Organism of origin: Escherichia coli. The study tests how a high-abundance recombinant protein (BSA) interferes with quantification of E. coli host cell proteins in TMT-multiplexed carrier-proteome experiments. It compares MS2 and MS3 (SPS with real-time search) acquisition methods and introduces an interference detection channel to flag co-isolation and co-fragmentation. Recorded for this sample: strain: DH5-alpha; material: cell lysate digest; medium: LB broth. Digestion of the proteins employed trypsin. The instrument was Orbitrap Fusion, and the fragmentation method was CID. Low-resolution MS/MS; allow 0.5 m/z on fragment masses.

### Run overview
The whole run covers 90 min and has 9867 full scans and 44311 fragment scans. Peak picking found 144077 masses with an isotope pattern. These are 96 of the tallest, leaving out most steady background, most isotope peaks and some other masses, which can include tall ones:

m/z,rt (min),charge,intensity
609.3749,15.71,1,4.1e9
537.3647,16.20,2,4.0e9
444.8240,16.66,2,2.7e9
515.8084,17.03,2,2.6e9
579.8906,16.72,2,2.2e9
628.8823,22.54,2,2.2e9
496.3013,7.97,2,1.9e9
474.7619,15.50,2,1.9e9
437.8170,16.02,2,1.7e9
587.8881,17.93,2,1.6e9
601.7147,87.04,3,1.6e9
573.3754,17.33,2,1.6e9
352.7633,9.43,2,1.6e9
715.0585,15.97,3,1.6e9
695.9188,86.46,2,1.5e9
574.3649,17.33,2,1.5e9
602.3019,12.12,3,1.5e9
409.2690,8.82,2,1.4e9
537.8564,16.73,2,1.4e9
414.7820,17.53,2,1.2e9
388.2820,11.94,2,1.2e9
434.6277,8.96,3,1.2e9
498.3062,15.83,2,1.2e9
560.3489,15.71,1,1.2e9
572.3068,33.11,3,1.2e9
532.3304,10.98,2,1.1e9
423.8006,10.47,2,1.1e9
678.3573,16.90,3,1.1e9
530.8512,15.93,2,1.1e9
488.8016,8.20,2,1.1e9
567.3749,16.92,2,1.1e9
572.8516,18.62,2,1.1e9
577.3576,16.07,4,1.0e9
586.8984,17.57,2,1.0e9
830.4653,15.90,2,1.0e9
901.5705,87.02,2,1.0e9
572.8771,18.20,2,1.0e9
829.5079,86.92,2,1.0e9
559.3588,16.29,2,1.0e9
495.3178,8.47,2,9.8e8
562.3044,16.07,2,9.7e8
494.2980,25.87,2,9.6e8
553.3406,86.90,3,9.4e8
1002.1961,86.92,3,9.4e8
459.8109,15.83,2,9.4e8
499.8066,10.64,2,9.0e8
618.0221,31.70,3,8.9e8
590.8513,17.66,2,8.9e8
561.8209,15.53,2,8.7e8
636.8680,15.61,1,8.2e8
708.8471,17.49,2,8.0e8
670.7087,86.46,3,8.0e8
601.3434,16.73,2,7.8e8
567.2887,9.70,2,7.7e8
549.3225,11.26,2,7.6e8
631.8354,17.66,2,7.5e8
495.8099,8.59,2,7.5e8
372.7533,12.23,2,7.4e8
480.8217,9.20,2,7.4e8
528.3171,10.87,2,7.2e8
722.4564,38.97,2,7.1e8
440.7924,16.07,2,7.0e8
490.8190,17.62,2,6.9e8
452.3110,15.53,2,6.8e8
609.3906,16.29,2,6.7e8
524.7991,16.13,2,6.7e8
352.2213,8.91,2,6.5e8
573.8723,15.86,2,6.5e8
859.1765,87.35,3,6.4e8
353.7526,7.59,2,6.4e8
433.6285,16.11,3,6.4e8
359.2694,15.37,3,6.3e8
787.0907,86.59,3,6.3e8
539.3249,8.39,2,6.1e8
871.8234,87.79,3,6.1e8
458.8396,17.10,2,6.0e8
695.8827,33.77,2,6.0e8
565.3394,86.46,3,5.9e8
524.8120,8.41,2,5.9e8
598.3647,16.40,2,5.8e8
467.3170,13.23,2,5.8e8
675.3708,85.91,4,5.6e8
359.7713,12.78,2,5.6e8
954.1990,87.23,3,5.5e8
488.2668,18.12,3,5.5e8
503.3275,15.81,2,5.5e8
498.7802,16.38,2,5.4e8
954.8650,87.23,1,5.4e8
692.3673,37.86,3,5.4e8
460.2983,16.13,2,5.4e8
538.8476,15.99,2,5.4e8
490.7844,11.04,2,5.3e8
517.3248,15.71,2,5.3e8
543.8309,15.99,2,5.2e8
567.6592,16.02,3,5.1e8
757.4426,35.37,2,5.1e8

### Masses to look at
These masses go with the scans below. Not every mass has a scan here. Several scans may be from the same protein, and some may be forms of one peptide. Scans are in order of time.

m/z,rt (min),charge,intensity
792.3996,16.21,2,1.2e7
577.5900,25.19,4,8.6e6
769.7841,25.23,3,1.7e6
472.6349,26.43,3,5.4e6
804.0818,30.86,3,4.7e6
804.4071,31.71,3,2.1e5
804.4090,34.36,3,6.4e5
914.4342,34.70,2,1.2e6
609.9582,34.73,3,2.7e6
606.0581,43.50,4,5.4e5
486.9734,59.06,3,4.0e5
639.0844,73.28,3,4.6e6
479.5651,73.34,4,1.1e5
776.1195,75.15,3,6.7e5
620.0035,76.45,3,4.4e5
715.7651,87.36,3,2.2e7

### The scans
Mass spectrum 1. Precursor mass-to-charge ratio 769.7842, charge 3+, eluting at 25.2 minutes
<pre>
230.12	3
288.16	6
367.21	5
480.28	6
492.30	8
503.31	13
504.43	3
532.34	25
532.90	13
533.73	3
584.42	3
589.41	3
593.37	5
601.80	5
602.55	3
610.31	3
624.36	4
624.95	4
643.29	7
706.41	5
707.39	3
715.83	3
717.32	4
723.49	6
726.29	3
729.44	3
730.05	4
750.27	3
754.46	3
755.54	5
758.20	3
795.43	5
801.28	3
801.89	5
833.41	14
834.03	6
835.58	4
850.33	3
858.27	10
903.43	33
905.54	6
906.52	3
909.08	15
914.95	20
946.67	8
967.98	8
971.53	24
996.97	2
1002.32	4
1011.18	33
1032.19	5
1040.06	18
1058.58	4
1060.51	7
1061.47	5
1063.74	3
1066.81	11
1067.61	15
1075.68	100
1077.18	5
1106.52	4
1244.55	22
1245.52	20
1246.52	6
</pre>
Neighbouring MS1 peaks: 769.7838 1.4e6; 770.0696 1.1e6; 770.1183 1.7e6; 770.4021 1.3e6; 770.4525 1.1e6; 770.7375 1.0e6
Ions assigned: 367.21 (b1), 480.28 (b2), 503.31 (y4), 504.43 (y4 M+1), 532.34 (b5^2+), 593.37 (b3), 706.41 (b4), 729.44 (b9^2+), 833.41 (y7-NH3), 850.33 (y7), 858.27 (y13^2+), 903.43 (b12^2+), 914.95 (y14^2+), 967.98 (b13^2+), 971.53 (y15^2+), 1060.51 (y9), 1061.47 (y9 M+1), 1063.74 (b5), 1067.61 (b15^2+), 1244.55 (y11), 1245.52 (y11 M+1)
Interpretation: [TMT6plex]-HILLK[TMT6plex]PSPIMTDEQAR
Est. probability: 0.99
Other possibilities: -

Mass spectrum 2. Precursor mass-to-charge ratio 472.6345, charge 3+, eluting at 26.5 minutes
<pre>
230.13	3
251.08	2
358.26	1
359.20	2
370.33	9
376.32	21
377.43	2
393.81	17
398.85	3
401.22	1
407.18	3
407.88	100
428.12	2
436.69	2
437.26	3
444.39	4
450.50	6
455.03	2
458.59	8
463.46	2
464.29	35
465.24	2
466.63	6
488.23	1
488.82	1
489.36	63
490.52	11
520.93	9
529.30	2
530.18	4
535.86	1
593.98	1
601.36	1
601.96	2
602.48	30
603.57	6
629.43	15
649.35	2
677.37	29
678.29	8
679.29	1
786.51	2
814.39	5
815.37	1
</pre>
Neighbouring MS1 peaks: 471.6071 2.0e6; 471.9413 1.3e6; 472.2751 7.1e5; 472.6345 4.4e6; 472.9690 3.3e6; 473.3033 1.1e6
Ions assigned: 359.20 (y1-NH3), 370.33 (y4^2+), 376.32 (y1), 377.43 (y1 M+1), 398.85 (b6-H2O^2+), 407.88 (b6^2+), 464.29 (b7^2+), 466.63 (precursor-H2O^3+), 489.36 (y2), 490.52 (y2 M+1), 520.93 (b8^2+), 530.18 (b4), 602.48 (y3), 603.57 (y3 M+1), 677.37 (b5), 678.29 (b5 M+1), 814.39 (b6), 815.37 (b6 M+1)
Interpretation: [TMT6plex]-SGVGFHILK[TMT6plex]
Est. probability: 0.99
Other possibilities: -

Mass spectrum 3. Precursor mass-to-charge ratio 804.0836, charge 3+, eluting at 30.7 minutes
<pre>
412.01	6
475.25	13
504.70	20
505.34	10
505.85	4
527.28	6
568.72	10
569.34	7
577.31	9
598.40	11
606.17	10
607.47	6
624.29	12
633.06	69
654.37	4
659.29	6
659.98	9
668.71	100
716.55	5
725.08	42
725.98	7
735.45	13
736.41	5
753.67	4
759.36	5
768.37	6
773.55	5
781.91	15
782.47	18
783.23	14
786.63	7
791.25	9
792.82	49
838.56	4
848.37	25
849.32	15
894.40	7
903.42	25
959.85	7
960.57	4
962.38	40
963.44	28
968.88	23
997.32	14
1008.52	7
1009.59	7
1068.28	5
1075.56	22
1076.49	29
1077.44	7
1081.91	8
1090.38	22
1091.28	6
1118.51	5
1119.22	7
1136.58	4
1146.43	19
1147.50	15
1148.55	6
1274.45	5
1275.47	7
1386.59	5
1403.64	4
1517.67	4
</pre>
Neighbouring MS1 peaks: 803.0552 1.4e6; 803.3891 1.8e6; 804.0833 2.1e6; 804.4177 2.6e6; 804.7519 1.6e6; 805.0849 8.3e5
Ions assigned: 475.25 (y4), 504.70 (b8^2+), 527.28 (b3), 568.72 (b9^2+), 598.40 (b4), 606.17 (y5), 624.29 (b10-NH3^2+ or b10-H2O^2+), 633.06 (b10^2+), 668.71 (b11^2+), 725.08 (b12^2+), 735.45 (b5), 736.41 (b5 M+1), 759.36 (y14^2+), 781.91 (b13^2+), 791.25 (y7), 838.56 (y16^2+), 848.37 (y8), 849.32 (y8 M+1), 903.42 (b16^2+), 962.38 (y9), 963.44 (y9 M+1), 968.88 (b17^2+), 997.32 (b18^2+), 1008.52 (b8), 1075.56 (y10), 1090.38 (b19^2+), 1136.58 (b9), 1146.43 (y11), 1147.50 (y11 M+1), 1274.45 (y12), 1517.67 (y14)
Interpretation: [TMT6plex]-LAIAHSADQQALNGGQMGWGR
Est. probability: 0.99
Other possibilities: -

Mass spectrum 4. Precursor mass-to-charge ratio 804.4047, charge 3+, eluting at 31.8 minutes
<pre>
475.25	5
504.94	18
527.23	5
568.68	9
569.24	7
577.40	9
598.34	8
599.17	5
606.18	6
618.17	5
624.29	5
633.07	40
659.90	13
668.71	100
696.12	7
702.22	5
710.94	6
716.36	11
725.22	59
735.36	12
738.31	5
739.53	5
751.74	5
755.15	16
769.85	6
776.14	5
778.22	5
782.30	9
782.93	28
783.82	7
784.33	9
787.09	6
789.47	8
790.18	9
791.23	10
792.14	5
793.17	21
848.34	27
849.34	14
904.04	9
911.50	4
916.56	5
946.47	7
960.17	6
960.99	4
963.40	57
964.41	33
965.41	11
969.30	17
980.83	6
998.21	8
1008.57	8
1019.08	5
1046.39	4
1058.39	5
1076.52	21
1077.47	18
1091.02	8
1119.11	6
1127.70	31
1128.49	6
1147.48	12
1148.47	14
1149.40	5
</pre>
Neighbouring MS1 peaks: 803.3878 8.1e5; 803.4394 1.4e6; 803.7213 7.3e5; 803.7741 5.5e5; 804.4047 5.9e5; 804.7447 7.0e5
Compared with scan 3, the neutral mass is about 0.96 Da heavier. Recurring here: scan 3's b11^2+, b12^2+, b13^2+, b17^2+, y4, y5, y7 and y8.
Ions assigned: 475.25 (y4), 504.94 (b8^2+), 527.23 (b3), 568.68 (b9^2+), 598.34 (b4), 606.18 (y5), 633.07 (b10^2+), 668.71 (b11^2+), 725.22 (b12^2+), 735.36 (b5), 782.30 (b13^2+), 791.23 (y7), 792.14 (y7 M+1), 848.34 (y8), 849.34 (y8 M+1), 963.40 (y9), 964.41 (y9 M+1), 969.30 (b17^2+), 1008.57 (b8), 1076.52 (y10), 1077.47 (y10 M+1), 1119.11 (b20^2+), 1147.48 (y11)
Interpretation: [TMT6plex]-LAIAHSADQQALN[Deamidated]GGQMGWGR
Est. probability: 0.90
Other possibilities: [TMT6plex]-LAIAHSADQQALNGGQ[Deamidated]MGWGR (0.05)

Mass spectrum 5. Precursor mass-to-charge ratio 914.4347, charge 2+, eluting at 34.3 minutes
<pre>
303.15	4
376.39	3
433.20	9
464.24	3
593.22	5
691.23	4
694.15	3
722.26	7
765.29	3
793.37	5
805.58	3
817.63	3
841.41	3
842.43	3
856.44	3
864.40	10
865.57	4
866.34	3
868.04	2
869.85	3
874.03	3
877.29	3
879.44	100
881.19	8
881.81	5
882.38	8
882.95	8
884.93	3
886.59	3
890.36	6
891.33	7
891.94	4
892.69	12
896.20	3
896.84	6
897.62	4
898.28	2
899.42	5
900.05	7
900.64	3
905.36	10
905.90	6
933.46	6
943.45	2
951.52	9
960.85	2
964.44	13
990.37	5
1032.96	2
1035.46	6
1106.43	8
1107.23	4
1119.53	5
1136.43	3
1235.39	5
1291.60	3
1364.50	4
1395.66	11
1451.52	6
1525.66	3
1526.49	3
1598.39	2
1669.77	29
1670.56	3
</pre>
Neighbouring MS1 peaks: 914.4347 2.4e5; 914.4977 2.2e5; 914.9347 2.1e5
Ions assigned: 303.15 (y2), 464.24 (b2), 593.22 (b3), 691.23 (y5), 722.26 (b4), 765.29 (a5), 793.37 (b5), 864.40 (b6), 865.57 (b6 M+1), 877.29 (y6), 905.36 (precursor-H2O^2+), 933.46 (b7-H2O), 951.52 (b7), 964.44 (y7), 1035.46 (y8), 1106.43 (y9), 1107.23 (y9 M+1), 1119.53 (b8-H2O), 1364.50 (y11), 1451.52 (y12), 1525.66 (b11), 1526.49 (b11 M+1)
Interpretation: [TMT6plex]-FSEEAASWMQEQR
Est. probability: 0.99
Other possibilities: -

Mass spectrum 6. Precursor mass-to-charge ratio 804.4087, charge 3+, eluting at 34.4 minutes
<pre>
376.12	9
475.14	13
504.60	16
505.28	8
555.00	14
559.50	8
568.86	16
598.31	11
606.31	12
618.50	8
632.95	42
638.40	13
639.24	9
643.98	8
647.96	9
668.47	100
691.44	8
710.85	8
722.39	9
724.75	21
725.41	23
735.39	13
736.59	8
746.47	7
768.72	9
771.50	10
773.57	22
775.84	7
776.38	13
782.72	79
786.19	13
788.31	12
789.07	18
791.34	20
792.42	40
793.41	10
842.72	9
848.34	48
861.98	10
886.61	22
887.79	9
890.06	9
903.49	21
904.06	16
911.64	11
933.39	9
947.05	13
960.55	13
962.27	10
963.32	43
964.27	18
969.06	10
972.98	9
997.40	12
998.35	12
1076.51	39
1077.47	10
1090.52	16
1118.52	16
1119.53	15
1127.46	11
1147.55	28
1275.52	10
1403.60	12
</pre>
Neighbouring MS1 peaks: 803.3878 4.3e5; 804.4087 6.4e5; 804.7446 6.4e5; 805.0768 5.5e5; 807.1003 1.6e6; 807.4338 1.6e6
The same precursor as scan 4, but 3 min later. Shared peaks include scan 4's b17^2+, y4, y5, y7, y8, y9, y10 and y11.
Ions assigned: 475.14 (y4), 505.28 (b8^2+), 568.86 (b9^2+), 598.31 (b4), 606.31 (y5), 632.95 (b10^2+), 638.40 (y12^2+), 668.47 (b11^2+), 724.75 (b12^2+), 735.39 (b5), 736.59 (b5 M+1), 773.57 (b13-H2O^2+), 782.72 (b13^2+), 791.34 (y7), 848.34 (y8), 903.49 (b16^2+), 963.32 (y9), 964.27 (y9 M+1), 969.06 (b17^2+), 997.40 (b18^2+), 1076.51 (y10), 1077.47 (y10 M+1), 1090.52 (b19^2+), 1147.55 (y11), 1275.52 (y12), 1403.60 (y13)
Interpretation: [TMT6plex]-LAIAHSADQQALN[Deamidated]GGQMGWGR
Est. probability: 0.98
Other possibilities: -

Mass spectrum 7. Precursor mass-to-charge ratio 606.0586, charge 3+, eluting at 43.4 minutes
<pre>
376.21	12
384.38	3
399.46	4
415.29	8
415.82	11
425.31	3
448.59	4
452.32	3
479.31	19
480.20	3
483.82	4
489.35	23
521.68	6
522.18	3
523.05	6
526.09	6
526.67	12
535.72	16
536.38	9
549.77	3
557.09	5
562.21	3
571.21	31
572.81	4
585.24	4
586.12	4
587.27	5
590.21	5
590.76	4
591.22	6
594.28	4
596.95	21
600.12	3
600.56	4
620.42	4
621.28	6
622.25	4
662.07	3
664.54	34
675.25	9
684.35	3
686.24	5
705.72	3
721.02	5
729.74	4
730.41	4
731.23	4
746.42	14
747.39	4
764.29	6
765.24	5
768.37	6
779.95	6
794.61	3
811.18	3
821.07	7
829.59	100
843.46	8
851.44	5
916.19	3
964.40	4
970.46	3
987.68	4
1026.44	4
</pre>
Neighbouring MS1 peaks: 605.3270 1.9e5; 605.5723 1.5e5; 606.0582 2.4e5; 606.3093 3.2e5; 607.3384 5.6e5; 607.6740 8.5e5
Ions assigned: 376.21 (y1), 415.29 (b3^2+), 479.31 (b4^2+), 489.35 (y2), 535.72 (b5^2+), 571.21 (b6^2+), 664.54 (b8^2+), 675.25 (y4), 746.42 (y5), 747.39 (y5 M+1), 829.59 (b3)
Interpretation: [TMT6plex]-K[TMT6plex]LEQIAADIK[TMT6plex]
Est. probability: 0.99
Other possibilities: -

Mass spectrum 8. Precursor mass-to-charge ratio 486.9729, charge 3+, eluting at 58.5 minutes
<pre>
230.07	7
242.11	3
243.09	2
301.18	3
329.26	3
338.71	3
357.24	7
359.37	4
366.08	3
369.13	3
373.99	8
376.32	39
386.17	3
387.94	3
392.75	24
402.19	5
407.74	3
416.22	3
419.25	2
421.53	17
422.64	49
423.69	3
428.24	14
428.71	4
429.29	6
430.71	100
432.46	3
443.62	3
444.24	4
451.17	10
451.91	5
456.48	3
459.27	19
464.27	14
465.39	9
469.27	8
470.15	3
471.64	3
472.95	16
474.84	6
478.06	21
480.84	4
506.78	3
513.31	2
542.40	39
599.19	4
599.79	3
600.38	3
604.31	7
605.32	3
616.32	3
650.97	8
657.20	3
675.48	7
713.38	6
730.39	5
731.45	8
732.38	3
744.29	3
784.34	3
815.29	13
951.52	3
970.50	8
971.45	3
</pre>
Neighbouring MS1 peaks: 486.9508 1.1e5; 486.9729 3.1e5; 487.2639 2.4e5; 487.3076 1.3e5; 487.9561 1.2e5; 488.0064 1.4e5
Relative to scan 7, this peptide measures about 357.26 Da lighter. Recurring here: scan 7's y1 and y4. Moved by the same mass, divided by the ion's charge: that scan's b6^2+ to 392.75 (b5^2+ here).
Ions assigned: 376.32 (y1), 392.75 (b5^2+), 421.53 (y6-H2O^2+), 428.24 (b6^2+), 430.71 (y6^2+), 444.24 (a2), 542.40 (b8^2+), 604.31 (y3), 605.32 (y3 M+1), 675.48 (y4), 713.38 (b4), 784.34 (b5), 970.50 (b7), 971.45 (b7 M+1)
Interpretation: [TMT6plex]-LEQIAADIK[TMT6plex]
Est. probability: 0.99
Other possibilities: -

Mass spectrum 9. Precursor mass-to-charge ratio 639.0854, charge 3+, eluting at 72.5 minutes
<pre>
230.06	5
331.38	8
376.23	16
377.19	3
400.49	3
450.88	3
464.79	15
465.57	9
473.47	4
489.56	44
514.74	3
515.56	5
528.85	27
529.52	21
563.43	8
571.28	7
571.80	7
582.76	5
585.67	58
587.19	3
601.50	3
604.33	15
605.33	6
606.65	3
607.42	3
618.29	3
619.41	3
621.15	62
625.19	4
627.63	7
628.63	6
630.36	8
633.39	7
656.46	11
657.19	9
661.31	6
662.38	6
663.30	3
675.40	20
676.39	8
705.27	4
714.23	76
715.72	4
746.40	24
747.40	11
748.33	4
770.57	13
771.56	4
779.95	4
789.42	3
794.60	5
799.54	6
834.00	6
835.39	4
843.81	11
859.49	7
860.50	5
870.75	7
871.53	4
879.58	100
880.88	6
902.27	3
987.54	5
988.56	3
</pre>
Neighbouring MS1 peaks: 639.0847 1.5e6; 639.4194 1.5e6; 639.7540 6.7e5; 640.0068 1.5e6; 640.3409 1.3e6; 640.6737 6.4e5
Compared with scan 7, this peptide measures about 99.08 Da heavier. Shared peaks include scan 7's y1, y2, y4 and y5. Shifted by that mass, divided by the ion's charge: that scan's b3^2+ to 464.79 (b4^2+ here), b4^2+ to 528.85 (b5^2+ here), b5^2+ to 585.67 (b6^2+ here), b6^2+ to 621.15 (b7^2+ here), b8^2+ to 714.23 (b9^2+ here).
Ions assigned: 376.23 (y1), 377.19 (y1 M+1), 464.79 (b4^2+), 489.56 (y2), 528.85 (b5^2+), 585.67 (b6^2+), 604.33 (y3), 605.33 (y3 M+1), 621.15 (b7^2+), 656.46 (b8^2+), 675.40 (y4), 676.39 (y4 M+1), 714.23 (b9^2+), 746.40 (y5), 747.40 (y5 M+1), 770.57 (b10^2+), 799.54 (b3), 859.49 (y6), 860.50 (y6 M+1), 987.54 (y7), 988.56 (y7 M+1)
Interpretation: [TMT6plex]-VK[TMT6plex]LEQIAADIK[TMT6plex]
Est. probability: 0.99
Other possibilities: -

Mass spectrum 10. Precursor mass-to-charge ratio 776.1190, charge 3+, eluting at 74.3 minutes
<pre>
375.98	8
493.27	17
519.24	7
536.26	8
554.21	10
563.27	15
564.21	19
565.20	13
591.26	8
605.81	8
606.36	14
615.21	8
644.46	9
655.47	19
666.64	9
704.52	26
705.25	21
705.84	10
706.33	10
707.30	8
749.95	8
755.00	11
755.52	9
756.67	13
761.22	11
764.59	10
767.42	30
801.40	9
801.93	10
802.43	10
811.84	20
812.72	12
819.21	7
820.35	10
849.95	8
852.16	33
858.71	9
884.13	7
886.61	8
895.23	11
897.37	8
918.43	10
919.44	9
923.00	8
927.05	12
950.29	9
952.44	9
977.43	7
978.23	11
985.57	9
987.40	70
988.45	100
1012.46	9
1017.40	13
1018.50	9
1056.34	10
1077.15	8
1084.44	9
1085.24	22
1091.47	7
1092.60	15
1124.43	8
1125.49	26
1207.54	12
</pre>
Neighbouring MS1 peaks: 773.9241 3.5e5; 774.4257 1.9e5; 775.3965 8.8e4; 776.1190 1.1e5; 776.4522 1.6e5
Ions assigned: 591.26 (y7), 605.81 (b7^2+), 644.46 (b2), 655.47 (b8^2+), 704.52 (y8), 705.25 (b9^2+), 819.21 (y9), 897.37 (b13^2+), 918.43 (y10), 985.57 (b5), 988.45 (b16-H2O^2+), 1017.40 (y11), 1018.50 (y11 M+1)
Interpretation: [TMT6plex]-GK[TMT6plex]PLMPQVVVDLGSGGTGR
Est. probability: 0.99
Other possibilities: -

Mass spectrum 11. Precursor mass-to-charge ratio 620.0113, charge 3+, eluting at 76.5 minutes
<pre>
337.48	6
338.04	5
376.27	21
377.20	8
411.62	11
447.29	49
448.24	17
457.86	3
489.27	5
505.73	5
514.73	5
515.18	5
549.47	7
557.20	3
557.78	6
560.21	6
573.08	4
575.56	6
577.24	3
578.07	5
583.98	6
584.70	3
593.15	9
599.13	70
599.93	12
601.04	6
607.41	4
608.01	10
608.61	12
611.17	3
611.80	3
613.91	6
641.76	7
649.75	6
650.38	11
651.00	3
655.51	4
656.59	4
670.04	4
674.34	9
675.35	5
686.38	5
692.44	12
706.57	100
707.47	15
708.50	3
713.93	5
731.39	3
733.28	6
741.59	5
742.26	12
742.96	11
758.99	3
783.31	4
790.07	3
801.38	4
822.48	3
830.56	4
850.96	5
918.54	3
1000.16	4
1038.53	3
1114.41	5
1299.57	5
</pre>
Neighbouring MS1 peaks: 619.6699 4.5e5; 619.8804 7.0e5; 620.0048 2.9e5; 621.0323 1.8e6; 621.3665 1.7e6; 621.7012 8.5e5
Ions assigned: 376.27 (y1), 377.20 (y1 M+1), 447.29 (y2), 448.24 (y2 M+1), 557.20 (b10^2+), 560.21 (y3), 573.08 (b5), 593.15 (b11^2+), 649.75 (b12^2+), 674.34 (y4), 675.35 (y4 M+1), 686.38 (b6), 706.57 (b13^2+), 742.26 (b14^2+), 783.31 (b7-H2O), 801.38 (b7)
Interpretation: ISDEQLDQAIANIAK[TMT6plex]
Est. probability: 0.99
Other possibilities: -

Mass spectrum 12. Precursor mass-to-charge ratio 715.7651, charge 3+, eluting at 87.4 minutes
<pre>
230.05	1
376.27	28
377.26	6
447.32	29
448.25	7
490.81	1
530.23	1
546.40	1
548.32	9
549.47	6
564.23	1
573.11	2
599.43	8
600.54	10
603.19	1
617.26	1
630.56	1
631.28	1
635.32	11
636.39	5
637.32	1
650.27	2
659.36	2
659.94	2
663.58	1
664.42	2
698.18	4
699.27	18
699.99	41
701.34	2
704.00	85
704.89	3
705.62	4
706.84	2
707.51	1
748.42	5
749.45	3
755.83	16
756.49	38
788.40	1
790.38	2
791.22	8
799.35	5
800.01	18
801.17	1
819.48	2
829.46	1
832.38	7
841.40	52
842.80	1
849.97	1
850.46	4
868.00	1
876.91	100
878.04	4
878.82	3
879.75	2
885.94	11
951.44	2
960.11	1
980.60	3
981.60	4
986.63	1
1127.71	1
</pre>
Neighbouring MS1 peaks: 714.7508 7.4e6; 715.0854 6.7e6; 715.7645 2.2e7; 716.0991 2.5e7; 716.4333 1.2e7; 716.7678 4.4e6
Ions assigned: 376.27 (y1), 377.26 (y1 M+1), 447.32 (y2), 448.25 (y2 M+1), 548.32 (y3), 635.32 (y4), 636.39 (y4 M+1), 659.36 (y11-H2O^2+), 699.27 (b11^2+), 748.42 (y5), 755.83 (b12^2+), 790.38 (b13-H2O^2+), 799.35 (b13^2+), 819.48 (y6), 841.40 (b14-H2O^2+ or b14-NH3^2+), 885.94 (b15^2+), 980.60 (b7)
Interpretation: [TMT6plex]-IQELPGIFAQALSTAK[TMT6plex]
Est. probability: 0.90
Other possibilities: -

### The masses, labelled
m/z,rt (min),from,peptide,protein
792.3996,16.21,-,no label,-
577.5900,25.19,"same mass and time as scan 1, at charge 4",[TMT6plex]-HILLK[TMT6plex]PSPIMTDEQAR,surA
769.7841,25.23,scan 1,[TMT6plex]-HILLK[TMT6plex]PSPIMTDEQAR,surA
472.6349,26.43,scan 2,[TMT6plex]-SGVGFHILK[TMT6plex],surA
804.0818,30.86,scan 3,[TMT6plex]-LAIAHSADQQALNGGQMGWGR,surA
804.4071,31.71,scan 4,[TMT6plex]-LAIAHSADQQALN[Deamidated]GGQMGWGR (site uncertain),surA
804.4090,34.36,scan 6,[TMT6plex]-LAIAHSADQQALN[Deamidated]GGQMGWGR,surA
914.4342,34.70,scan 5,[TMT6plex]-FSEEAASWMQEQR,surA
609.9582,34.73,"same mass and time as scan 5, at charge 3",[TMT6plex]-FSEEAASWMQEQR,surA
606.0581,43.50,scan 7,[TMT6plex]-K[TMT6plex]LEQIAADIK[TMT6plex],surA
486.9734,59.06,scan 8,[TMT6plex]-LEQIAADIK[TMT6plex],surA
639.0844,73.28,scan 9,[TMT6plex]-VK[TMT6plex]LEQIAADIK[TMT6plex],surA
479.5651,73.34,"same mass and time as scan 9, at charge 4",[TMT6plex]-VK[TMT6plex]LEQIAADIK[TMT6plex],surA
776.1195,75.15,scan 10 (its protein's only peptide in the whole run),[TMT6plex]-GK[TMT6plex]PLMPQVVVDLGSGGTGR,sapA (rests on one peptide)
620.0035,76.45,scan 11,ISDEQLDQAIANIAK[TMT6plex],surA
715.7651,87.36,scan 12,[TMT6plex]-IQELPGIFAQALSTAK[TMT6plex],surA

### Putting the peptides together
- Scans 1, 2, 3, 4, 5, 6, 7, 8, 9, 11 and 12: 9 peptides of Chaperone SurA (surA, P0ABZ8). These scans cover residues 91-105, 215-251, 261-269, 289-315 and 406-418 of its 428 residues.